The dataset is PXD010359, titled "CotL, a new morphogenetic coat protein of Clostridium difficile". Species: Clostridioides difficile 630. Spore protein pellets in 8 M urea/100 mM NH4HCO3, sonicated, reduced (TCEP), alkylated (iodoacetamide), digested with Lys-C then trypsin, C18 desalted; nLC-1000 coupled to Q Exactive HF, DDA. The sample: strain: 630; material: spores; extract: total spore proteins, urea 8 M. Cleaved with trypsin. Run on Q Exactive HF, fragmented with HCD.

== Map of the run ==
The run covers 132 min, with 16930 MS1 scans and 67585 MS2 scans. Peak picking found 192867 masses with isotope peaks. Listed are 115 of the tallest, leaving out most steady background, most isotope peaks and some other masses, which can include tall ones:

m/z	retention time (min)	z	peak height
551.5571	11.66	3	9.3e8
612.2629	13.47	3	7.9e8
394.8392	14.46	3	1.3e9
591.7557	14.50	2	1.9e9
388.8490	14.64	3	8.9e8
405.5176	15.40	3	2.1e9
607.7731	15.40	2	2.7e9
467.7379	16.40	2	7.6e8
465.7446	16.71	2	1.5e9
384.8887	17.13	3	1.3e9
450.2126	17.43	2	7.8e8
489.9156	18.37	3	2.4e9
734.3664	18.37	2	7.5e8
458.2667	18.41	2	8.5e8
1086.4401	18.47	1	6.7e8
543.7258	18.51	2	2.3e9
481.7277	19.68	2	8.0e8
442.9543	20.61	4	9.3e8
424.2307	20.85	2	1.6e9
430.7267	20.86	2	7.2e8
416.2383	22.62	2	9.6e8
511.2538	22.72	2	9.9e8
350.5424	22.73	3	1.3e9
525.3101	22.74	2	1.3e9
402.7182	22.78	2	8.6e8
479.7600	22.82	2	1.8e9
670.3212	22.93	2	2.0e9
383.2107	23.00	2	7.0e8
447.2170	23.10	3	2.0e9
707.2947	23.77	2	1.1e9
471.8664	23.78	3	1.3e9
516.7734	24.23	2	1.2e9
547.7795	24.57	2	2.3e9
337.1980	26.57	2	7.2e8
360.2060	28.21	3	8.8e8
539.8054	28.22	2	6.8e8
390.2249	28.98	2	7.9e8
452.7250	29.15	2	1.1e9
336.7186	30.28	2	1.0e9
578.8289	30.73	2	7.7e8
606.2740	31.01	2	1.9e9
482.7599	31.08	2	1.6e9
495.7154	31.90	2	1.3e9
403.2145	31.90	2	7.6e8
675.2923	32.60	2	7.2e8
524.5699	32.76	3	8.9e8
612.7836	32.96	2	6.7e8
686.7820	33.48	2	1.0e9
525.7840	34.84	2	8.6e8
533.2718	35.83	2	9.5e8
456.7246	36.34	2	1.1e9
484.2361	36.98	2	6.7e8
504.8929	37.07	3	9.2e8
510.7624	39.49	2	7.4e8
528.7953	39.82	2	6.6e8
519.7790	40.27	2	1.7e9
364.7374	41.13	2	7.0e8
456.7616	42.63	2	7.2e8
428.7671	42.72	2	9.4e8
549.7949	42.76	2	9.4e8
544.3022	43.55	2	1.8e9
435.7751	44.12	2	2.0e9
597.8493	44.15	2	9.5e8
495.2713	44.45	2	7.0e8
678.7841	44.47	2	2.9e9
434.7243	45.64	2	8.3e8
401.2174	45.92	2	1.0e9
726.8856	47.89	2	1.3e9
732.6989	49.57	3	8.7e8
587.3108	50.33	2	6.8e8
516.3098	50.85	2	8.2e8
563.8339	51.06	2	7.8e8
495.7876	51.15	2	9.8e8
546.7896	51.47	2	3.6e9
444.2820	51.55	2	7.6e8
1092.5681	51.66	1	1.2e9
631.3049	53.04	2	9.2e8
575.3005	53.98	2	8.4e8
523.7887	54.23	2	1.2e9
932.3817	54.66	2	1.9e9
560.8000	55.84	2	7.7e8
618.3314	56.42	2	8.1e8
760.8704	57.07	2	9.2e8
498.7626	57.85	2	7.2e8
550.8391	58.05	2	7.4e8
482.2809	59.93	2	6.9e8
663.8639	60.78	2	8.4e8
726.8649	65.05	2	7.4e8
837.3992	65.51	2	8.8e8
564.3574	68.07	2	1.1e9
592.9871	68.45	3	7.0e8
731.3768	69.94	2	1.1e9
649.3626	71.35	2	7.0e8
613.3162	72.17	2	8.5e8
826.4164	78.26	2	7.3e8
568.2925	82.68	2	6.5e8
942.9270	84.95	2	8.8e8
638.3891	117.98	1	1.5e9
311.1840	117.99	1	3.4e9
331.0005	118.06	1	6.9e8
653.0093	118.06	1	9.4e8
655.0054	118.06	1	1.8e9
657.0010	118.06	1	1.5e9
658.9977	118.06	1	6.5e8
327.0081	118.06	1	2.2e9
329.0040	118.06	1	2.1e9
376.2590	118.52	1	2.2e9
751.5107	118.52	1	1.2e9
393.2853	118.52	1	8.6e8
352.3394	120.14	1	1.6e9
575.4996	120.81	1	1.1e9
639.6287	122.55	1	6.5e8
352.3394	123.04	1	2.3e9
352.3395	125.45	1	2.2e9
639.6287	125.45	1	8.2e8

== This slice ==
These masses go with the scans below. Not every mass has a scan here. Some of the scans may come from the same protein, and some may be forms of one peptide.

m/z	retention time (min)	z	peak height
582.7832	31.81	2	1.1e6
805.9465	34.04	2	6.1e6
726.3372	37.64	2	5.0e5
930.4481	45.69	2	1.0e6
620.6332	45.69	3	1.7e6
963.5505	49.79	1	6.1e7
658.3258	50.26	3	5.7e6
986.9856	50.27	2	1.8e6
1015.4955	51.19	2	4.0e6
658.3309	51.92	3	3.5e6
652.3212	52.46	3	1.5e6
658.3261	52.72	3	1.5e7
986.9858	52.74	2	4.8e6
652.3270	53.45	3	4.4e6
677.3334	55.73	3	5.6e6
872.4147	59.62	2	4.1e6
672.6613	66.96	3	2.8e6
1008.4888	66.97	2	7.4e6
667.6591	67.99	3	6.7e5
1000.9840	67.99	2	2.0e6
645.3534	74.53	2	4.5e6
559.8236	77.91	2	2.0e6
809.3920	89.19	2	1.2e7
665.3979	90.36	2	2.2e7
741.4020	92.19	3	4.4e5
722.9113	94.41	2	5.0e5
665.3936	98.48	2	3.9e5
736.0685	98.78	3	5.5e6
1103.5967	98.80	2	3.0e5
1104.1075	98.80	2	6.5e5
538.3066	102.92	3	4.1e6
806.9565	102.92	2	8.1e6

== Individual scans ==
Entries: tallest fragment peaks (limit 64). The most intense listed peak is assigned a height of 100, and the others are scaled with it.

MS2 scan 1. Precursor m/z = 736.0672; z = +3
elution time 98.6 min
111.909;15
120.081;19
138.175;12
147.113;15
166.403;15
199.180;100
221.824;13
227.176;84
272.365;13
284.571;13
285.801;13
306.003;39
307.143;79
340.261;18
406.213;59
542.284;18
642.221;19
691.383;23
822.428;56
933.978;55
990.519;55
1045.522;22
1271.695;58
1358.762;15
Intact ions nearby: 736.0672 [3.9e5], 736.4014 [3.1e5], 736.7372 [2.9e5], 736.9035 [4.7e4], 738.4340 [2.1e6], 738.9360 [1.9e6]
Leading candidate: LLLMTRPAFGGNIMATIVC[Carbamidomethyl]K - good
From: Electron transfer flavoprotein subunit alpha (etfA3, Q18AQ5)
Peaks accounted for:
m/z 120.08: imm. F
m/z 147.11: y1
m/z 199.18: a2
m/z 227.18: b2
m/z 307.14: y2
m/z 340.26: b3
m/z 406.21: y3
m/z 691.38: y6
m/z 822.43: y7
m/z 933.98: y17^2
m/z 990.52: y18^2
m/z 1271.70: b12

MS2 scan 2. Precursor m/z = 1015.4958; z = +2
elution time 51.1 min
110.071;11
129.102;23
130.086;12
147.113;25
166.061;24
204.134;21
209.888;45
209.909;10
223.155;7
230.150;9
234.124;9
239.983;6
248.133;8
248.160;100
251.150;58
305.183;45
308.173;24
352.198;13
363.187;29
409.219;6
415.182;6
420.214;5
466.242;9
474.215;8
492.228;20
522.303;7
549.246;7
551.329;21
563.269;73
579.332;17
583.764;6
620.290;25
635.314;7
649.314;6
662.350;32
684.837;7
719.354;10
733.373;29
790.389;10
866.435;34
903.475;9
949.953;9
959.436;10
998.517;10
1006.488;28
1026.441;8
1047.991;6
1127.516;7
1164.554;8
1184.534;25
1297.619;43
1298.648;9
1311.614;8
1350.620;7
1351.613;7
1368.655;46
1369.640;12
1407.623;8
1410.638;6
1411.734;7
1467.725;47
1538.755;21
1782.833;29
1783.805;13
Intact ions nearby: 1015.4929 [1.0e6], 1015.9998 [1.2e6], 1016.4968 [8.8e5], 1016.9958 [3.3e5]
Leading candidate: none found

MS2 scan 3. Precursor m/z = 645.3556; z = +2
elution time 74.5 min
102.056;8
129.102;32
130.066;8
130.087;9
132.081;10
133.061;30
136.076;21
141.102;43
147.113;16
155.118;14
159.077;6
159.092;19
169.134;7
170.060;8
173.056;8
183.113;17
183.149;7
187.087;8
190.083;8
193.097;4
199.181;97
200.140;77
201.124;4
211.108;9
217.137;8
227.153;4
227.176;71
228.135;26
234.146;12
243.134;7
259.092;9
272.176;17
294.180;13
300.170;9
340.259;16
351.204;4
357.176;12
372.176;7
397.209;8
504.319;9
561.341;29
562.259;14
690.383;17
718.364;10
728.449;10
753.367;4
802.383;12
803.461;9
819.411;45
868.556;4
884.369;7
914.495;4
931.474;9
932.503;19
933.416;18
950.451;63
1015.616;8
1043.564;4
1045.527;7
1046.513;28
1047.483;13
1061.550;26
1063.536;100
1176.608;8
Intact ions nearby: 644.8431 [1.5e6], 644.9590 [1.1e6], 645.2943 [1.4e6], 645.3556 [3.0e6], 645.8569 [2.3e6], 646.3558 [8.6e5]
Leading candidate: LLLMTRPAFGGN - firm
From: Electron transfer flavoprotein subunit alpha (etfA3, Q18AQ5)
Peaks accounted for:
m/z 133.06: y1
m/z 173.06: y2-17
m/z 190.08: y2
m/z 199.18: a2
m/z 227.18: b2
m/z 340.26: b3
m/z 562.26: y6
m/z 718.36: y7
m/z 728.45: b6
m/z 802.38: y8-17
m/z 819.41: y8
m/z 933.42: y9-17
m/z 950.45: y9
m/z 1045.53: y10-18
m/z 1046.51: y10-17
m/z 1063.54: y10

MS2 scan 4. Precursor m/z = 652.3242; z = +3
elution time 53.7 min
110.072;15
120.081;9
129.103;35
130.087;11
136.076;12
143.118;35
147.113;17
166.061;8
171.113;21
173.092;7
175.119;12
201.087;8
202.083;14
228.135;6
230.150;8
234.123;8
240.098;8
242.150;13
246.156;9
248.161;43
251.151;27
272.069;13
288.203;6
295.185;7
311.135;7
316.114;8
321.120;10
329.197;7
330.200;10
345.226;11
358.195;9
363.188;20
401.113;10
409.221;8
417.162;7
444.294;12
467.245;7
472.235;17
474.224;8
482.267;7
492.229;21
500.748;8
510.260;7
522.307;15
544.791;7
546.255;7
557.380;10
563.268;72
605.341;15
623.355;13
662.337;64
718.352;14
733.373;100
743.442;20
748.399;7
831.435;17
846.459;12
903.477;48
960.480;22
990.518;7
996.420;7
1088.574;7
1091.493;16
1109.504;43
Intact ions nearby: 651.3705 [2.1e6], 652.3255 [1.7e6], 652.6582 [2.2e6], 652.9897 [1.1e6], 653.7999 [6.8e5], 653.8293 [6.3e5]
Leading candidate: IHTGLTAD[Dehydrated]C[Carbamidomethyl]TGLAVAEDTK - fair / IHTGLTADC[Carbamidomethyl]T[Dehydrated]GLAVAEDTK - speculative
The fragments leave the site open.
From: Electron transfer flavoprotein subunit alpha (etfA3, Q18AQ5)
Peaks accounted for, taking the likeliest candidate:
m/z 110.07: imm. H
m/z 129.10: y1-18
m/z 130.09: y1-17
m/z 143.12: internal GL-28
m/z 147.11: y1
m/z 171.11: internal GL
m/z 173.09: y3-18^2
m/z 201.09: internal AE
m/z 230.15: y2-18
m/z 242.15: internal GLA
m/z 248.16: y2
m/z 251.15: b2
m/z 316.11: internal AED
m/z 363.19: y3
m/z 409.22: b4
m/z 417.16: internal AEDT
m/z 474.22: y4-18
m/z 492.23: y4
m/z 522.31: b5
m/z 546.26: b11-18^2
m/z 563.27: y5
m/z 605.34: b6-18
m/z 623.36: b6
m/z 662.34: y6
m/z 733.37: y7
m/z 846.46: y8
m/z 903.48: y9
m/z 1091.49: b11-18
m/z 1109.50: b11

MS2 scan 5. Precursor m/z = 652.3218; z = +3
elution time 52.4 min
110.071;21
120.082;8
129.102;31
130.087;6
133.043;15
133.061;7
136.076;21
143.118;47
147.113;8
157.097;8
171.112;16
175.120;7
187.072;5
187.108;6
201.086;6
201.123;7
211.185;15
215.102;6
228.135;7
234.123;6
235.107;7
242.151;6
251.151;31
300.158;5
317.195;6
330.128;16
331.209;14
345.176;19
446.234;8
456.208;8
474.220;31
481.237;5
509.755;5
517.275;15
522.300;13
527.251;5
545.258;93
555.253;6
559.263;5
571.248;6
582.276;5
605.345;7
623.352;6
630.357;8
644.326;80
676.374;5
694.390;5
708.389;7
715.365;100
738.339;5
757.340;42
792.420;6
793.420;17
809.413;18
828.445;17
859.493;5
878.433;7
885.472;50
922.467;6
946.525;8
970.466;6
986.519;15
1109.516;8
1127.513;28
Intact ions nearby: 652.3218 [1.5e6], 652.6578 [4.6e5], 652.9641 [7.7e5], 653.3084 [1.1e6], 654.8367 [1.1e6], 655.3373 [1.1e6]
Leading candidate: IHTGLTADC[Carbamidomethyl]TGLAVAED[Dehydrated]TK - fair / IHTGLTADC[Carbamidomethyl]TGLAVAEDT[Dehydrated]K - speculative
The fragments leave the site open.
From: Electron transfer flavoprotein subunit alpha (etfA3, Q18AQ5)
Peaks accounted for, taking the likeliest candidate:
m/z 110.07: imm. H
m/z 129.10: y1-18
m/z 130.09: y1-17
m/z 133.04: imm. C(cam)
m/z 143.12: internal GL-28
m/z 147.11: y1
m/z 171.11: internal GL
m/z 187.07: internal AD
m/z 201.09: internal AE
m/z 242.15: internal GLA
m/z 251.15: b2
m/z 300.16: internal VAE
m/z 345.18: y3
m/z 456.21: y4-18
m/z 474.22: y4
m/z 522.30: b5
m/z 527.25: y5-18
m/z 545.26: y5
m/z 555.25: b11-18^2
m/z 605.35: b6-18
m/z 623.35: b6
m/z 644.33: y6
m/z 676.37: b7-18
m/z 694.39: b7
m/z 715.37: y7
m/z 809.41: b8
m/z 828.45: y8
m/z 885.47: y9
m/z 986.52: y10
m/z 1109.52: b11-18
m/z 1127.51: b11

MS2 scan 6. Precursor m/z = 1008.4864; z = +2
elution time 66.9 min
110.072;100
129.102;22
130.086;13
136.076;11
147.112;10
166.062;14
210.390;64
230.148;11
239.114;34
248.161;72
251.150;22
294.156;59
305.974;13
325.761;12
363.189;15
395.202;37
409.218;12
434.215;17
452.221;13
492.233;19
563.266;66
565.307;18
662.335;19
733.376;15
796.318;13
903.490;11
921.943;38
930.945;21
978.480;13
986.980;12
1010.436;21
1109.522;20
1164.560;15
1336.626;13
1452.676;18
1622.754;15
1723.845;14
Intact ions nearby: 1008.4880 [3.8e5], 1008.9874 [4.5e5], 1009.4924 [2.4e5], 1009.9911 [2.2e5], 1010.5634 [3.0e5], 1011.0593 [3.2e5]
Leading candidate: [Carbamyl]-IHTGLTADC[Carbamidomethyl]TGLAVAEDTK - good
From: Electron transfer flavoprotein subunit alpha (etfA3, Q18AQ5)
Peaks accounted for:
m/z 110.07: imm. H
m/z 129.10: a1
m/z 130.09: y1-17
m/z 147.11: y1
m/z 230.15: y2-18
m/z 239.11: internal HT
m/z 248.16: y2
m/z 294.16: b2
m/z 363.19: y3
m/z 395.20: b3
m/z 409.22: internal HTGL
m/z 434.22: b4-18
m/z 452.22: b4
m/z 492.23: y4
m/z 563.27: y5
m/z 565.31: b5
m/z 662.34: y6
m/z 733.38: y7
m/z 903.49: y9
m/z 921.94: y18-17^2
m/z 1164.56: y11
m/z 1336.63: b13-18

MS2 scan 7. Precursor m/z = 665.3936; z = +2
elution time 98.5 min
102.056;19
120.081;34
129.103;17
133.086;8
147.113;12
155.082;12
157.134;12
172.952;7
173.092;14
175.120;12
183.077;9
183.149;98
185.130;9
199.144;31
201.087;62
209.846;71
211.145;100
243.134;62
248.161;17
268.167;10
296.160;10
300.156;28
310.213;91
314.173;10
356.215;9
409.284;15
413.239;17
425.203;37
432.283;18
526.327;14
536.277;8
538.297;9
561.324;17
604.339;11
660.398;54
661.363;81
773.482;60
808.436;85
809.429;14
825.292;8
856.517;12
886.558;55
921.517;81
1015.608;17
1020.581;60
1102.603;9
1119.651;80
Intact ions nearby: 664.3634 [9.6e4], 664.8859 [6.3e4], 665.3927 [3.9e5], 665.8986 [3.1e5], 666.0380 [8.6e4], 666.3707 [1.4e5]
Leading candidate: PIVVLFGATSIGR - good
From: Electron transfer flavoprotein subunit alpha (etfA3, Q18AQ5)
Peaks accounted for:
m/z 120.08: imm. F
m/z 155.08: internal AT-18
m/z 173.09: internal AT
m/z 175.12: y1
m/z 183.15: a2
m/z 199.14: internal VV
m/z 211.15: b2
m/z 310.21: b3
m/z 409.28: b4
m/z 604.34: y6
m/z 661.36: y7
m/z 808.44: y8
m/z 921.52: y9
m/z 1020.58: y10
m/z 1119.65: y11

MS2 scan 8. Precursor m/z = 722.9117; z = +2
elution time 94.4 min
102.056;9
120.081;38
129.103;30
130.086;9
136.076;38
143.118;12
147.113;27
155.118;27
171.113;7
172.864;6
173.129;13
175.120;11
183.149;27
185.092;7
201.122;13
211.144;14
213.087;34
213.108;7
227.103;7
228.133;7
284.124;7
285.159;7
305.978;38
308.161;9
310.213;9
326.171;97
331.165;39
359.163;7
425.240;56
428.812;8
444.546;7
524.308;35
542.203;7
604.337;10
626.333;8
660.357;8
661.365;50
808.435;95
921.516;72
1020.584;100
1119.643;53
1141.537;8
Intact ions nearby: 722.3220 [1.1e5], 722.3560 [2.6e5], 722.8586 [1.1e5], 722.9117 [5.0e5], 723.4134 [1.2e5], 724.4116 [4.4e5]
Relative to scan 7, this peptide measures about 115.04 Da heavier. Shared peaks include scan 7's y1, y6, y7, y8, y9, y10 and y11. Shifted by that mass: that scan's b3 to 425.24 (b4 here), b4 to 524.31 (b5 here).
Leading candidate: DPIVVLFGATSIGR - firm
From: Electron transfer flavoprotein subunit alpha (etfA3, Q18AQ5)
Peaks accounted for:
m/z 120.08: imm. F
m/z 143.12: internal IG-28
m/z 171.11: internal IG
m/z 173.13: internal SI-28
m/z 175.12: y1
m/z 183.15: internal PI-28
m/z 185.09: a2
m/z 201.12: internal SI
m/z 211.14: internal PI
m/z 213.09: b2
m/z 308.16: b3-18
m/z 310.21: internal PIV
m/z 326.17: b3
m/z 425.24: b4
m/z 524.31: b5
m/z 604.34: y6
m/z 661.37: y7
m/z 808.44: y8
m/z 921.52: y9
m/z 1020.58: y10
m/z 1119.64: y11

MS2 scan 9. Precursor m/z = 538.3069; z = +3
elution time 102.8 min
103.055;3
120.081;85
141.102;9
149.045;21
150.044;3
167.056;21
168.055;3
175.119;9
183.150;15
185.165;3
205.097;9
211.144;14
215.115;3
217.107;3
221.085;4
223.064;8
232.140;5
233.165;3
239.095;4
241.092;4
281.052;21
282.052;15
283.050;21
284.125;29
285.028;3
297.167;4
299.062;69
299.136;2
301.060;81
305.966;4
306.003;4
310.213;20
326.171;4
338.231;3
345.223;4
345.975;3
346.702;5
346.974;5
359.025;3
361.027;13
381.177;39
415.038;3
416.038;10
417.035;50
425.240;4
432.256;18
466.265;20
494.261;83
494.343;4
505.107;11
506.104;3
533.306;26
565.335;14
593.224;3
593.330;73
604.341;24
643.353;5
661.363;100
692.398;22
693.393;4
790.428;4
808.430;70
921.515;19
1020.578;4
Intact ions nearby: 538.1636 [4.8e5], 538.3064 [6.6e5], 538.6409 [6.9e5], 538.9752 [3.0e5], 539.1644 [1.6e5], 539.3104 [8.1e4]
Against scan 8, this peptide measures about 168.09 Da heavier. Shared peaks include scan 8's y1, y6, y7, y8, y9 and y10. Shifted by that mass: that scan's b2 to 381.18 (b4 here), b3 to 494.26 (b5 here), b4 to 593.33 (b6 here), b5 to 692.40 (b7 here).
Leading candidate: [Delta:H(2)C(2)]-AADPIVVLFGATSIGR - good
From: Electron transfer flavoprotein subunit alpha (etfA3, Q18AQ5)
Peaks accounted for:
m/z 120.08: imm. F
m/z 141.10: a2
m/z 175.12: y1
m/z 183.15: internal PI-28
m/z 205.10: internal FG
m/z 211.14: internal PI
m/z 215.12: y2-17
m/z 232.14: y2
m/z 284.13: b3
m/z 310.21: internal PIV
m/z 326.17: internal DPI
m/z 345.22: y3
m/z 381.18: b4
m/z 425.24: internal DPIV
m/z 432.26: y4
m/z 466.27: a5
m/z 494.26: b5
m/z 533.31: y5
m/z 565.34: a6
m/z 593.33: b6
m/z 604.34: y6
m/z 643.35: y7-18
m/z 661.36: y7
m/z 692.40: b7
m/z 790.43: y8-18
m/z 808.43: y8
m/z 921.52: y9
m/z 1020.58: y10

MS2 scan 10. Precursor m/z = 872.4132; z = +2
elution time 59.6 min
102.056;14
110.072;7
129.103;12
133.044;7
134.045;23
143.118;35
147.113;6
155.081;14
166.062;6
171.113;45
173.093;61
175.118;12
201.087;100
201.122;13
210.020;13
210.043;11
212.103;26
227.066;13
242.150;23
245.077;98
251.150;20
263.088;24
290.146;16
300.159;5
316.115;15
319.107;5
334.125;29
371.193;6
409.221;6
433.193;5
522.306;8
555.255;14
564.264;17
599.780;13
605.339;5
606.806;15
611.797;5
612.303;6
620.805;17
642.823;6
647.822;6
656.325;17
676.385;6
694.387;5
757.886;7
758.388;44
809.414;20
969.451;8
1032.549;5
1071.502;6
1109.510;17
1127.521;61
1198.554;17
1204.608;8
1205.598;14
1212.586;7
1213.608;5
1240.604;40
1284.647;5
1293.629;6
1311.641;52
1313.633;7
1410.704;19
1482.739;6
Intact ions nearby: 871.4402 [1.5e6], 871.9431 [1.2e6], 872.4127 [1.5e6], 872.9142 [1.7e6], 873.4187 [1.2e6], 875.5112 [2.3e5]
Leading candidate: IHTGLTADC[Carbamidomethyl]TGLAVAED - firm
From: Electron transfer flavoprotein subunit alpha (etfA3, Q18AQ5)
Peaks accounted for:
m/z 102.06: imm. E
m/z 110.07: imm. H
m/z 133.04: imm. C(cam)
m/z 134.05: y1
m/z 143.12: internal GL-28
m/z 155.08: internal TA-18
m/z 171.11: internal GL
m/z 173.09: internal TA
m/z 201.09: internal AE
m/z 242.15: internal GLA
m/z 245.08: y2-18
m/z 251.15: b2
m/z 263.09: y2
m/z 300.16: internal VAE
m/z 316.12: y3-18
m/z 319.11: internal C[Carbamidomethyl]TG
m/z 334.13: y3
m/z 371.19: internal AVAE
m/z 409.22: b4
m/z 433.19: y4
m/z 522.31: b5
m/z 555.26: b11-18^2
m/z 564.26: b11^2
m/z 605.34: b6-18
m/z 611.80: b12-18^2
m/z 612.30: b12-18^2 iso1
m/z 620.81: b12^2
m/z 656.33: b13^2
m/z 676.39: b7-18
m/z 694.39: b7
m/z 809.41: b8
m/z 969.45: b9
m/z 1109.51: b11-18
m/z 1127.52: b11
m/z 1240.60: b12
m/z 1293.63: b13-18
m/z 1311.64: b13
m/z 1410.70: b14

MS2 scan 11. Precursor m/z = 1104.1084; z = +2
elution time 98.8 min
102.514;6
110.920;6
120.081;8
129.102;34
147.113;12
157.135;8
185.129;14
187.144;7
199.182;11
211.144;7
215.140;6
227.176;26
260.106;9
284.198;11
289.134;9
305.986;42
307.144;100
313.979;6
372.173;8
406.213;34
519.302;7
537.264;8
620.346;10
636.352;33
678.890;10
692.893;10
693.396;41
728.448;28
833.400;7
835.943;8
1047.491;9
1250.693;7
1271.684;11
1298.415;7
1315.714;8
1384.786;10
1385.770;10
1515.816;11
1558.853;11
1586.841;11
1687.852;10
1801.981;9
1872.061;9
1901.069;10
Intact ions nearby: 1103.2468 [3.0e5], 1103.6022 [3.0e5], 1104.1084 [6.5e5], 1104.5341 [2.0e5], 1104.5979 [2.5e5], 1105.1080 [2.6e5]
Leading candidate: LLLMTRPAFGGNIMATIVC[Carbamidomethyl]K with an M+1 precursor - good
From: Electron transfer flavoprotein subunit alpha (etfA3, Q18AQ5)
Peaks accounted for:
m/z 120.08: imm. F
m/z 129.10: y1-18
m/z 147.11: y1
m/z 187.14: internal TI-28
m/z 199.18: a2
m/z 215.14: internal TI
m/z 227.18: b2
m/z 260.11: internal VC[Carbamidomethyl]
m/z 289.13: y2-18
m/z 307.14: y2
m/z 406.21: y3
m/z 519.30: y4
m/z 620.35: y5
m/z 636.35: b12^2
m/z 692.89: b13^2
m/z 693.40: b13^2 iso1
m/z 728.45: b6
m/z 835.94: b16-17^2
m/z 1271.68: b12
m/z 1384.79: b13
m/z 1515.82: b14
m/z 1558.85: a15
m/z 1586.84: b15

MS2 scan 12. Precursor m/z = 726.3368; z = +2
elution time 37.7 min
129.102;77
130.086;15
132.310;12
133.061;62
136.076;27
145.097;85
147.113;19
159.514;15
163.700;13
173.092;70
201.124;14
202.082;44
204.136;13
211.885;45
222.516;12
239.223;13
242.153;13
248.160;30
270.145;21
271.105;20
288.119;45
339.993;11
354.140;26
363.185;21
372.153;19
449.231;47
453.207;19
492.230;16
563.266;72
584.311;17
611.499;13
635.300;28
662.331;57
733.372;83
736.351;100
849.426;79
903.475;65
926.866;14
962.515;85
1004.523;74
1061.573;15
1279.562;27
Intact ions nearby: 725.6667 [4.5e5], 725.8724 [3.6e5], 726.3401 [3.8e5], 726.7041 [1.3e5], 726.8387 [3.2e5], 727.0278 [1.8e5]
Relative to scan 6, the neutral mass is about 564.30 Da lighter. The peaks in common include that scan's y1, y2, y3, y4, y5, y6, y7 and y9.
Leading candidate: TADC[Carbamidomethyl]TGLAVAEDTK - firm
From: Electron transfer flavoprotein subunit alpha (etfA3, Q18AQ5)
Peaks accounted for:
m/z 129.10: y1-18
m/z 130.09: y1-17
m/z 145.10: a2
m/z 147.11: y1
m/z 173.09: b2
m/z 248.16: y2
m/z 288.12: b3
m/z 363.19: y3
m/z 492.23: y4
m/z 563.27: y5
m/z 662.33: y6
m/z 733.37: y7
m/z 903.48: y9
m/z 1004.52: y10

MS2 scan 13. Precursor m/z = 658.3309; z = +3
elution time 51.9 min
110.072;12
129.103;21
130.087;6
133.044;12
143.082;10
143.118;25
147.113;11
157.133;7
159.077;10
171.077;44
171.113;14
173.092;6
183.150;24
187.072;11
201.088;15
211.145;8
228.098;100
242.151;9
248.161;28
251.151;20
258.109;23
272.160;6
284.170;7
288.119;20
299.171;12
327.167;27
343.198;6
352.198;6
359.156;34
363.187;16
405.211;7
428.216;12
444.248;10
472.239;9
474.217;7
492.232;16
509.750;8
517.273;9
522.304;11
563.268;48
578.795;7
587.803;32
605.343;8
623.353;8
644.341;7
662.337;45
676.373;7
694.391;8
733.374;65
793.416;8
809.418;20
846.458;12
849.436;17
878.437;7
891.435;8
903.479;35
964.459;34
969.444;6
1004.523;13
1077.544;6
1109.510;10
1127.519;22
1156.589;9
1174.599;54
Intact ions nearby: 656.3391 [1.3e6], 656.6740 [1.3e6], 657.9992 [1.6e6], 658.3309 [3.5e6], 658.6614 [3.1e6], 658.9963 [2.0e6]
Compared with scan 6, the neutral mass is about 42.99 Da lighter. Shared peaks include that scan's y1, y2, y3, y4, y5, y6, y7 and y9.
Leading candidate: IHTGLTADC[Carbamidomethyl]TGLAVAEDTK - good
From: Electron transfer flavoprotein subunit alpha (etfA3, Q18AQ5)
Peaks accounted for:
m/z 110.07: imm. H
m/z 129.10: y1-18
m/z 130.09: y1-17
m/z 133.04: imm. C(cam)
m/z 147.11: y1
m/z 173.09: y3-18^2
m/z 242.15: internal GLA
m/z 248.16: y2
m/z 251.15: b2
m/z 272.16: internal TGL
m/z 288.12: internal TAD
m/z 343.20: internal GLTA
m/z 352.20: b3
m/z 363.19: y3
m/z 405.21: b8^2
m/z 474.22: y4-18
m/z 492.23: y4
m/z 522.30: b5
m/z 563.27: y5
m/z 605.34: b6-18
m/z 623.35: b6
m/z 662.34: y6
m/z 676.37: b7-18
m/z 694.39: b7
m/z 733.37: y7
m/z 809.42: b8
m/z 846.46: y8
m/z 903.48: y9
m/z 969.44: b9
m/z 1004.52: y10
m/z 1109.51: b11-18
m/z 1127.52: b11

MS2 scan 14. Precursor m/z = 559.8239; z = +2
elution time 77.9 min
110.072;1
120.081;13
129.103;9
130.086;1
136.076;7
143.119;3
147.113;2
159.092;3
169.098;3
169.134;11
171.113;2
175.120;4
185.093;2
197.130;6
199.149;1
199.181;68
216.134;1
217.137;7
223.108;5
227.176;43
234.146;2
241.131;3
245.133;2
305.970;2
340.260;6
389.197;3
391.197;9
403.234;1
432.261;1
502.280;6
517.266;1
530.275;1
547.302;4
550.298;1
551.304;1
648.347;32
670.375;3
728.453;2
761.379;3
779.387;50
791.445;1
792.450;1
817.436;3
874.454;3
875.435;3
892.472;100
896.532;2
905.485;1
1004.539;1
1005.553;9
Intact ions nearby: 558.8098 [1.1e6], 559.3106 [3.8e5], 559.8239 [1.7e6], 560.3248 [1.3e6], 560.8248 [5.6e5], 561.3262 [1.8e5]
Relative to scan 3, the neutral mass is about 171.06 Da lighter. The peaks in common include that scan's b2, b3 and b6. Moved by the same mass: scan 3's y6 to 391.20 (y4 here), y7 to 547.30 (y5 here), y8 to 648.35 (y6 here), y9 to 779.39 (y7 here), y10 to 892.47 (y8 here).
Leading candidate: LLLMTRPAFG - firm
From: Electron transfer flavoprotein subunit alpha (etfA3, Q18AQ5)
Peaks accounted for:
m/z 120.08: imm. F
m/z 169.10: internal PA
m/z 199.18: a2
m/z 217.14: internal LM-28
m/z 223.11: y2
m/z 227.18: b2
m/z 245.13: internal LM
m/z 340.26: b3
m/z 389.20: internal MTR
m/z 391.20: y4
m/z 502.28: internal LMTR
m/z 530.28: y5-17
m/z 547.30: y5
m/z 551.30: p-17^2
m/z 648.35: y6
m/z 728.45: b6
m/z 761.38: y7-18
m/z 779.39: y7
m/z 874.45: y8-18
m/z 892.47: y8
m/z 896.53: b8
m/z 1005.55: y9

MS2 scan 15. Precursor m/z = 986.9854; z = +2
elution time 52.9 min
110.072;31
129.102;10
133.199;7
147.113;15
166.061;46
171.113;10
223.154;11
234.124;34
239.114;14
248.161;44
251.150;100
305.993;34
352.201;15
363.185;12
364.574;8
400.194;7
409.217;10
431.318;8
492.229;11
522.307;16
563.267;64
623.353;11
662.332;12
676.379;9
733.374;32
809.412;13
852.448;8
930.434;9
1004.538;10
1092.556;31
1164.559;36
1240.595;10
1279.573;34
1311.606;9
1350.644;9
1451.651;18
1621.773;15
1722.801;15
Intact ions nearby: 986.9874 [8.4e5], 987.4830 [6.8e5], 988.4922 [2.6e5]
Same neutral mass as scan 13, at another charge. Recurring here: scan 13's y1, y2, y3, y4, y5, y6, y7 and y10.
Leading candidate: IHTGLTADC[Carbamidomethyl]TGLAVAEDTK - firm
From: Electron transfer flavoprotein subunit alpha (etfA3, Q18AQ5)
Peaks accounted for:
m/z 110.07: imm. H
m/z 129.10: y1-18
m/z 147.11: y1
m/z 171.11: internal GL
m/z 223.15: a2
m/z 239.11: internal HT
m/z 248.16: y2
m/z 251.15: b2
m/z 352.20: b3
m/z 363.19: y3
m/z 409.22: b4
m/z 492.23: y4
m/z 522.31: b5
m/z 563.27: y5
m/z 623.35: b6
m/z 662.33: y6
m/z 676.38: b7-18
m/z 733.37: y7
m/z 809.41: b8
m/z 930.43: y18^2
m/z 1004.54: y10
m/z 1164.56: y11
m/z 1240.60: b12
m/z 1279.57: y12
m/z 1350.64: y13
m/z 1451.65: y14
m/z 1621.77: y16
m/z 1722.80: y17

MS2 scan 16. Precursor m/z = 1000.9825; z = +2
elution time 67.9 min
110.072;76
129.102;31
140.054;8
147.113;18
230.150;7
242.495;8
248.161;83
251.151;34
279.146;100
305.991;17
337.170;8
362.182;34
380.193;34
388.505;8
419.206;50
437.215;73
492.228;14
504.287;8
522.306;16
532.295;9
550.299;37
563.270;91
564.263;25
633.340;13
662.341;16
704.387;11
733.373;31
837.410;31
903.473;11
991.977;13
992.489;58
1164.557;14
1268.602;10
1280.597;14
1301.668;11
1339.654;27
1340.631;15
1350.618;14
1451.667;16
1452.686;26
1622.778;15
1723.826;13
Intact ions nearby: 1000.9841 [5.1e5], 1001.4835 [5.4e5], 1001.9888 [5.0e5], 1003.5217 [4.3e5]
Against scan 13, the neutral mass is about 27.98 Da heavier. Shared peaks include scan 13's y1, y2, y4, y5, y6, y7 and y9. Moved by the same mass: that scan's b8 to 837.41.
Leading candidate: [Formyl]-IHTGLTADC[Carbamidomethyl]TGLAVAEDTK - good
From: Electron transfer flavoprotein subunit alpha (etfA3, Q18AQ5)
Peaks accounted for:
m/z 110.07: imm. H
m/z 129.10: y1-18
m/z 147.11: y1
m/z 230.15: y2-18
m/z 248.16: y2
m/z 251.15: a2
m/z 279.15: b2
m/z 362.18: b3-18
m/z 380.19: b3
m/z 419.21: b4-18
m/z 437.22: b4
m/z 492.23: y4
m/z 522.31: a5
m/z 532.30: b5-18
m/z 550.30: b5
m/z 563.27: y5
m/z 633.34: b6-18
m/z 662.34: y6
m/z 733.37: y7
m/z 837.41: b8
m/z 903.47: y9
m/z 991.98: p-18^2
m/z 1164.56: y11
m/z 1268.60: b12
m/z 1350.62: y13
m/z 1451.67: y14

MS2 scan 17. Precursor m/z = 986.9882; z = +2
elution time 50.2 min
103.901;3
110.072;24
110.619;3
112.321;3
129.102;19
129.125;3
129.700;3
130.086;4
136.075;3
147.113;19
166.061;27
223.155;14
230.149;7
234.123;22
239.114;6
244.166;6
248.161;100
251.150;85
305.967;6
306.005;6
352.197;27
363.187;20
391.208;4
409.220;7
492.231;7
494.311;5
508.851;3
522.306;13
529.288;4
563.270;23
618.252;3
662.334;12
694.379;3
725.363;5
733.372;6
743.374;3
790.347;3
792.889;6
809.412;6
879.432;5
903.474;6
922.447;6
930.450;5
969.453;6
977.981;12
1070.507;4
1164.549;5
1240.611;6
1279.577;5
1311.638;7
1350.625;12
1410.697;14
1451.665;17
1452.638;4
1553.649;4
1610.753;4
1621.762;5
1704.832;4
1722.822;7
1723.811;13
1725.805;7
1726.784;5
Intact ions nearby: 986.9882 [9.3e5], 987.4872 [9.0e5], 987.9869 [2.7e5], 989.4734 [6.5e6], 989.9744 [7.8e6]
The same precursor as scan 15, but 3 min earlier. Recurring here: scan 15's y7, y11, y12, y13, y14, y16, y17 and y18^2.
Leading candidate: IHTGLTADC[Carbamidomethyl]TGLAVAEDTK - firm
From: Electron transfer flavoprotein subunit alpha (etfA3, Q18AQ5)
Peaks accounted for:
m/z 110.07: imm. H
m/z 129.10: y1-18
m/z 130.09: y1-17
m/z 147.11: y1
m/z 223.16: a2
m/z 230.15: y2-18
m/z 239.11: internal HT
m/z 248.16: y2
m/z 251.15: b2
m/z 352.20: b3
m/z 363.19: y3
m/z 391.21: b4-18
m/z 409.22: b4
m/z 492.23: y4
m/z 494.31: a5
m/z 522.31: b5
m/z 563.27: y5
m/z 662.33: y6
m/z 694.38: b7
m/z 733.37: y7
m/z 809.41: b8
m/z 903.47: y9
m/z 930.45: y18^2
m/z 969.45: b9
m/z 977.98: p-18^2
m/z 1070.51: b10
m/z 1164.55: y11
m/z 1240.61: b12
m/z 1279.58: y12
m/z 1311.64: b13
m/z 1350.63: y13
m/z 1410.70: b14
m/z 1451.67: y14
m/z 1610.75: b16
m/z 1621.76: y16
m/z 1704.83: y17-18
m/z 1722.82: y17
m/z 1723.81: y17 iso1
m/z 1725.81: b17

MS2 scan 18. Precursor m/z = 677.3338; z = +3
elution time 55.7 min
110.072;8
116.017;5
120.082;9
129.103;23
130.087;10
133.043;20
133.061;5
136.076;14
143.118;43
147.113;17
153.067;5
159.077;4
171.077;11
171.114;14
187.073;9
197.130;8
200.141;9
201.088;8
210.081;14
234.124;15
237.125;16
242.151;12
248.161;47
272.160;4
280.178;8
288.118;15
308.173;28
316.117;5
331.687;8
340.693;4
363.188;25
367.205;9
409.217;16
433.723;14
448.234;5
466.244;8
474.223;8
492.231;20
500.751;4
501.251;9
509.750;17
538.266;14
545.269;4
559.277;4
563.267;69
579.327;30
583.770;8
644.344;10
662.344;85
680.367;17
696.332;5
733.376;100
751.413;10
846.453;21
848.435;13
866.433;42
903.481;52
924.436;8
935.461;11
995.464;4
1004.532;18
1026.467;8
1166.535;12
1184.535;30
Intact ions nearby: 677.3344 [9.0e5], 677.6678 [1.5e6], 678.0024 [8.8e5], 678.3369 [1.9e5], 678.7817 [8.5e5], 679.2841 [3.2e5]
Relative to scan 13, this peptide measures about 57.01 Da heavier. Recurring here: scan 13's y3, y4, y5, y6, y7, y8, y9 and y10. Shifted by that mass, divided by the ion's charge: that scan's b3 to 409.22, b6 to 680.37, b7 to 751.41, b8 to 866.43, b8^2 to 433.72.
Leading candidate: [Carbamidomethyl]-IHTGLTADC[Carbamidomethyl]TGLAVAEDTK - fair / IH[Carbamidomethyl]TGLTADC[Carbamidomethyl]TGLAVAEDTK - speculative
The fragments leave the site open.
From: Electron transfer flavoprotein subunit alpha (etfA3, Q18AQ5)
Peaks accounted for, taking the likeliest candidate:
m/z 110.07: imm. H
m/z 129.10: y1-18
m/z 130.09: y1-17
m/z 133.04: imm. C(cam)
m/z 143.12: a1
m/z 147.11: y1
m/z 159.08: internal TG
m/z 171.11: b1
m/z 187.07: internal AD
m/z 201.09: internal AE
m/z 242.15: internal GLA
m/z 248.16: y2
m/z 272.16: internal TGL
m/z 280.18: a2
m/z 288.12: internal TAD
m/z 308.17: b2
m/z 316.12: internal AED
m/z 331.69: b6-18^2
m/z 340.69: b6^2
m/z 363.19: y3
m/z 367.21: b7-18^2
m/z 409.22: b3
m/z 433.72: b8^2
m/z 448.23: b4-18
m/z 466.24: b4
m/z 474.22: y4-18
m/z 492.23: y4
m/z 563.27: y5
m/z 579.33: b5
m/z 583.77: b11-18^2
m/z 662.34: y6
m/z 680.37: b6
m/z 733.38: y7
m/z 751.41: b7
m/z 846.45: y8
m/z 848.44: b8-18
m/z 866.43: b8
m/z 903.48: y9
m/z 1004.53: y10
m/z 1026.47: b9
m/z 1166.54: b11-18
m/z 1184.54: b11

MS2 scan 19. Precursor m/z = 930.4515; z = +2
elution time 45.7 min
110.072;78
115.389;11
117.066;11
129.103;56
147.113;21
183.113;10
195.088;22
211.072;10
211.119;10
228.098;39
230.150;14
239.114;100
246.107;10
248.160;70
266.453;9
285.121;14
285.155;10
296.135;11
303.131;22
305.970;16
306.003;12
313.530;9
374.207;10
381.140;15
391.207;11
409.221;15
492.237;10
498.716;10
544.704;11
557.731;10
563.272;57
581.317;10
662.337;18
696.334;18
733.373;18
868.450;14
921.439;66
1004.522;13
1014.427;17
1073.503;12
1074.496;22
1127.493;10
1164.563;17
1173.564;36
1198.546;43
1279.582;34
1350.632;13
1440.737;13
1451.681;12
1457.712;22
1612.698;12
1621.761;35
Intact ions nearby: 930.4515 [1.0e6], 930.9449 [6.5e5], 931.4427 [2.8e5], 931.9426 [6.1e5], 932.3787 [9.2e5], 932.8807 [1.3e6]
Compared with scan 15, this peptide measures about 113.07 Da lighter. Shared peaks include that scan's y6, y7, y10, y11, y12, y13, y14 and y16. Shifted by that mass: scan 15's b8 to 696.33 (b7 here).
Leading candidate: HTGLTADC[Carbamidomethyl]TGLAVAEDTK - good
From: Electron transfer flavoprotein subunit alpha (etfA3, Q18AQ5)
Peaks accounted for:
m/z 110.07: imm. H
m/z 129.10: y1-18
m/z 147.11: y1
m/z 211.12: a2
m/z 230.15: y2-18
m/z 239.11: b2
m/z 248.16: y2
m/z 296.14: b3
m/z 391.21: b4-18
m/z 409.22: b4
m/z 492.24: y4
m/z 498.72: b10-18^2
m/z 563.27: y5
m/z 662.34: y6
m/z 696.33: b7
m/z 733.37: y7
m/z 921.44: p-18^2
m/z 1004.52: y10
m/z 1014.43: b10
m/z 1127.49: b11
m/z 1164.56: y11
m/z 1198.55: b12
m/z 1279.58: y12
m/z 1350.63: y13
m/z 1451.68: y14
m/z 1612.70: b16
m/z 1621.76: y16

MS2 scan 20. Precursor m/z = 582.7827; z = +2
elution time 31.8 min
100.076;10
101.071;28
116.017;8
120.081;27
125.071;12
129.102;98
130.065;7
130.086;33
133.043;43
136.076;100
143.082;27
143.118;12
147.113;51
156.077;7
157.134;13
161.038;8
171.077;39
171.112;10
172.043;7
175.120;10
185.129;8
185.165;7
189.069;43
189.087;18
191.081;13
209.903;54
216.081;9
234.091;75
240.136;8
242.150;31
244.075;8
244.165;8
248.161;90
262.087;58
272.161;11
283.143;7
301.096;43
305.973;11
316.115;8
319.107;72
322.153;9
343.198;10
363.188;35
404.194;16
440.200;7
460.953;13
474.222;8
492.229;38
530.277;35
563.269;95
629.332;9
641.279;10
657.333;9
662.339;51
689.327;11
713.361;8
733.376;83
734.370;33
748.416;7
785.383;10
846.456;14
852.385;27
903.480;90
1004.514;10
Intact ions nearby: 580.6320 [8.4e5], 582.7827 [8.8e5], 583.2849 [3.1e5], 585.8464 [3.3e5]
Against scan 12, the neutral mass is about 287.11 Da lighter. Recurring here: scan 12's y2, y3, y4, y5, y6, y7, y9 and y10.
Leading candidate: C[Carbamidomethyl]TGLAVAEDTK - firm
From: Electron transfer flavoprotein subunit alpha (etfA3, Q18AQ5)
Peaks accounted for:
m/z 129.10: y1-18
m/z 130.09: y1-17
m/z 133.04: a1
m/z 143.12: internal GL-28
m/z 147.11: y1
m/z 157.13: internal LA-28
m/z 171.11: internal GL
m/z 185.13: internal LA
m/z 234.09: a2
m/z 242.15: internal GLA
m/z 244.08: b2-18
m/z 248.16: y2
m/z 262.09: b2
m/z 272.16: internal TGL
m/z 301.10: b3-18
m/z 316.12: internal AED
m/z 319.11: b3
m/z 343.20: internal TGLA
m/z 363.19: y3
m/z 474.22: y4-18
m/z 492.23: y4
m/z 563.27: y5
m/z 662.34: y6
m/z 733.38: y7
m/z 846.46: y8
m/z 903.48: y9
m/z 1004.51: y10

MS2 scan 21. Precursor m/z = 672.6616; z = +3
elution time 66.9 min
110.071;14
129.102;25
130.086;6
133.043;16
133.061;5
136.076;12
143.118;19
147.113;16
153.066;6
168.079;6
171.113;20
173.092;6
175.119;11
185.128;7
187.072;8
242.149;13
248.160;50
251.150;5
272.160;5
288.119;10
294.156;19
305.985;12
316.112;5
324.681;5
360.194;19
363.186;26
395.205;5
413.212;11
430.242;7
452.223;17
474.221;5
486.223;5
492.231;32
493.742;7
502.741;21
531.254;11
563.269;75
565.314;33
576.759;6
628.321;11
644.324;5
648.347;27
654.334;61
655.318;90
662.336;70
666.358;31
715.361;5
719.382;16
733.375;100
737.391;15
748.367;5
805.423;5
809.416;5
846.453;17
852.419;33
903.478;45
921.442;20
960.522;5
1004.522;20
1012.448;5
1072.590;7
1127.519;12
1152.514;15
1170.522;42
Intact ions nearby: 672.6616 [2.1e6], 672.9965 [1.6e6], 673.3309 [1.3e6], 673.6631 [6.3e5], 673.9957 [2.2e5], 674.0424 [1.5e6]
Same neutral mass as scan 6, in a different charge state and at about the same time. The peaks in common include scan 6's y1, y2, y3, y4, y5, y6, y7 and y9.
Leading candidate: [Carbamyl]-IHTGLTADC[Carbamidomethyl]TGLAVAEDTK - good
From: Electron transfer flavoprotein subunit alpha (etfA3, Q18AQ5)
Peaks accounted for:
m/z 110.07: imm. H
m/z 129.10: a1
m/z 130.09: y1-17
m/z 133.04: imm. C(cam)
m/z 143.12: internal GL-28
m/z 147.11: y1
m/z 171.11: internal GL
m/z 173.09: y3-18^2
m/z 185.13: internal LA
m/z 187.07: internal AD
m/z 242.15: internal GLA
m/z 248.16: y2
m/z 272.16: internal TGL
m/z 288.12: internal TAD
m/z 294.16: b2
m/z 316.11: internal AED
m/z 324.68: b6-18^2
m/z 360.19: b7-18^2
m/z 363.19: y3
m/z 395.21: b3
m/z 452.22: b4
m/z 474.22: y4-18
m/z 492.23: y4
m/z 563.27: y5
m/z 565.31: b5
m/z 576.76: b11-18^2
m/z 644.32: y6-18
m/z 648.35: b6-18
m/z 662.34: y6
m/z 666.36: b6
m/z 715.36: y7-18
m/z 719.38: b7-18
m/z 733.38: y7
m/z 737.39: b7
m/z 846.45: y8
m/z 852.42: b8
m/z 903.48: y9
m/z 921.44: y18-18^2
m/z 1004.52: y10
m/z 1012.45: b9
m/z 1152.51: b11-18
m/z 1170.52: b11

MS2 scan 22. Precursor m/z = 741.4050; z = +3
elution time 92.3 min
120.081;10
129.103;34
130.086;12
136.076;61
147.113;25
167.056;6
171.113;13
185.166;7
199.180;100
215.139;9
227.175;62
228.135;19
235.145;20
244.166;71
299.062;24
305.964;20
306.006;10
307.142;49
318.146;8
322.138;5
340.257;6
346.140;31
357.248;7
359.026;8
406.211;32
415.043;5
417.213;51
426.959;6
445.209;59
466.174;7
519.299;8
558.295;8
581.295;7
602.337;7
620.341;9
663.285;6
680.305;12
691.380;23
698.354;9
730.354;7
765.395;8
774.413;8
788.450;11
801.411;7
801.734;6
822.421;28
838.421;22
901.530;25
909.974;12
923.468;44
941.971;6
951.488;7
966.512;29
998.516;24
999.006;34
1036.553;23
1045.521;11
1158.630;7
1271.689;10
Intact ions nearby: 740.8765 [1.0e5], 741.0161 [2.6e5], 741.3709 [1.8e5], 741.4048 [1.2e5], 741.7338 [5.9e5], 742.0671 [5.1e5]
Relative to scan 1, this peptide measures about 16.01 Da heavier. Recurring here: that scan's b2, b3, b12, y1, y2, y3 and y6. Moved by the same mass, divided by the ion's charge: that scan's y17^2 to 941.97, y18^2 to 998.52.
Leading candidate: LLLMTRPAFGGNIM[Oxidation]ATIVC[Carbamidomethyl]K - fair / LLLM[Oxidation]TRPAFGGNIMATIVC[Carbamidomethyl]K - speculative
The fragments leave the site open.
From: Electron transfer flavoprotein subunit alpha (etfA3, Q18AQ5)
Peaks accounted for, taking the likeliest candidate:
m/z 120.08: imm. F
m/z 129.10: y1-18
m/z 130.09: y1-17
m/z 147.11: y1
m/z 199.18: a2
m/z 227.18: b2
m/z 307.14: y2
m/z 340.26: b3
m/z 406.21: y3
m/z 519.30: y4
m/z 581.30: y11-18^2
m/z 602.34: y5-18
m/z 620.34: y5
m/z 691.38: y6
m/z 774.41: y7-64
m/z 838.42: y7
m/z 909.97: y17-64^2
m/z 941.97: y17^2
m/z 951.49: y8
m/z 966.51: y18-64^2
m/z 998.52: y18^2
m/z 1271.69: b12

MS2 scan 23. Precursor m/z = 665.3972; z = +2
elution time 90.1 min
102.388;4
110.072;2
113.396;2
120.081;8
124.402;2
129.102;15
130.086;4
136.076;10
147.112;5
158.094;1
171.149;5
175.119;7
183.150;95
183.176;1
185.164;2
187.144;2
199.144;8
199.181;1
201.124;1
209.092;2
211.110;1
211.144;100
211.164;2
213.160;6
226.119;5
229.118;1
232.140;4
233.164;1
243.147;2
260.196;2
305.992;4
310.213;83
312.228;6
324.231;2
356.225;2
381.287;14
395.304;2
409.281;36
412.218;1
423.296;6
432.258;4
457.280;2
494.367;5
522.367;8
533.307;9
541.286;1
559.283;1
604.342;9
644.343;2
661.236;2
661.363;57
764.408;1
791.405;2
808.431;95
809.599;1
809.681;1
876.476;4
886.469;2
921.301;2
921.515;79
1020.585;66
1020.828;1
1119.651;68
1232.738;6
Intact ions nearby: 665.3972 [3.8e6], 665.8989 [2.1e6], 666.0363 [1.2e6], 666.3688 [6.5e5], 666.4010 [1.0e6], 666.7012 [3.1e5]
Same precursor as scan 7, but 8 min earlier. The peaks in common include scan 7's b4, y1, y6, y7, y8, y9, y10 and y11.
Leading candidate: PIVVLFGATSIGR - firm
From: Electron transfer flavoprotein subunit alpha (etfA3, Q18AQ5)
Peaks accounted for:
m/z 120.08: imm. F
m/z 158.09: y1-17
m/z 171.15: internal VV-28
m/z 175.12: y1
m/z 183.15: a2
m/z 185.16: internal IV-28
m/z 199.14: internal VV
m/z 201.12: internal SI
m/z 211.14: b2
m/z 213.16: internal IV
m/z 232.14: y2
m/z 310.21: b3
m/z 312.23: internal IVV
m/z 381.29: a4
m/z 409.28: b4
m/z 432.26: y4
m/z 522.37: b5
m/z 533.31: y5
m/z 604.34: y6
m/z 644.34: y7-17
m/z 661.36: y7
m/z 791.41: y8-17
m/z 808.43: y8
m/z 921.52: y9
m/z 1020.59: y10
m/z 1119.65: y11
m/z 1232.74: y12

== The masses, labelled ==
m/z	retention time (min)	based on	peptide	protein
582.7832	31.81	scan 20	C[Carbamidomethyl]TGLAVAEDTK	etfA3
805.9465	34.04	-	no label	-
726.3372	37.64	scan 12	TADC[Carbamidomethyl]TGLAVAEDTK	etfA3
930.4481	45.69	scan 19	HTGLTADC[Carbamidomethyl]TGLAVAEDTK	etfA3
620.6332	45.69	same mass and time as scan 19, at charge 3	HTGLTADC[Carbamidomethyl]TGLAVAEDTK	etfA3
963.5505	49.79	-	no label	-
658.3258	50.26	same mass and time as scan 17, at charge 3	IHTGLTADC[Carbamidomethyl]TGLAVAEDTK	etfA3
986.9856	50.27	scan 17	IHTGLTADC[Carbamidomethyl]TGLAVAEDTK	etfA3
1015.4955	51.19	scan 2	no label	-
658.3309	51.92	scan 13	IHTGLTADC[Carbamidomethyl]TGLAVAEDTK	etfA3
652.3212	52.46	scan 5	IHTGLTADC[Carbamidomethyl]TGLAVAED[Dehydrated]TK (site uncertain)	etfA3
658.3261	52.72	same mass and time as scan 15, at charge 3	IHTGLTADC[Carbamidomethyl]TGLAVAEDTK	etfA3
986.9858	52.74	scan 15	IHTGLTADC[Carbamidomethyl]TGLAVAEDTK	etfA3
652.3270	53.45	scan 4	IHTGLTAD[Dehydrated]C[Carbamidomethyl]TGLAVAEDTK (site uncertain)	etfA3
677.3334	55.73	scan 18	[Carbamidomethyl]-IHTGLTADC[Carbamidomethyl]TGLAVAEDTK (site uncertain)	etfA3
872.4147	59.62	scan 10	IHTGLTADC[Carbamidomethyl]TGLAVAED	etfA3
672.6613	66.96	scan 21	[Carbamyl]-IHTGLTADC[Carbamidomethyl]TGLAVAEDTK	etfA3
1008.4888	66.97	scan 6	[Carbamyl]-IHTGLTADC[Carbamidomethyl]TGLAVAEDTK	etfA3
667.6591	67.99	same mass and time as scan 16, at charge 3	[Formyl]-IHTGLTADC[Carbamidomethyl]TGLAVAEDTK	etfA3
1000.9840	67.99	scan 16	[Formyl]-IHTGLTADC[Carbamidomethyl]TGLAVAEDTK	etfA3
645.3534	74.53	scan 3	LLLMTRPAFGGN	etfA3
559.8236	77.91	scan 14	LLLMTRPAFG	etfA3
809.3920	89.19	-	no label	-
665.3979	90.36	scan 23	PIVVLFGATSIGR	etfA3
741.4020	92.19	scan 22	LLLMTRPAFGGNIM[Oxidation]ATIVC[Carbamidomethyl]K (site uncertain)	etfA3
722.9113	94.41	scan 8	DPIVVLFGATSIGR	etfA3
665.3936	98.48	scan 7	PIVVLFGATSIGR	etfA3
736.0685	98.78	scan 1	LLLMTRPAFGGNIMATIVC[Carbamidomethyl]K	etfA3
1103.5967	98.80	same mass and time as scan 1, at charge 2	LLLMTRPAFGGNIMATIVC[Carbamidomethyl]K	etfA3
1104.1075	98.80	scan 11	LLLMTRPAFGGNIMATIVC[Carbamidomethyl]K with an M+1 precursor	etfA3
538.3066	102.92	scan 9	[Delta:H(2)C(2)]-AADPIVVLFGATSIGR	etfA3
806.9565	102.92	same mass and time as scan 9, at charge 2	[Delta:H(2)C(2)]-AADPIVVLFGATSIGR	etfA3

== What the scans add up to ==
- Scans 1, 3, 4, 5, 6, 7, 8, 9, 10, 11, 12, 13, 14, 15, 16, 17, 18, 19, 20, 21, 22 and 23: 11 peptides of Electron transfer flavoprotein subunit alpha (etfA3, Q18AQ5). These scans cover residues 87-102 and 112-150 of its 336 residues.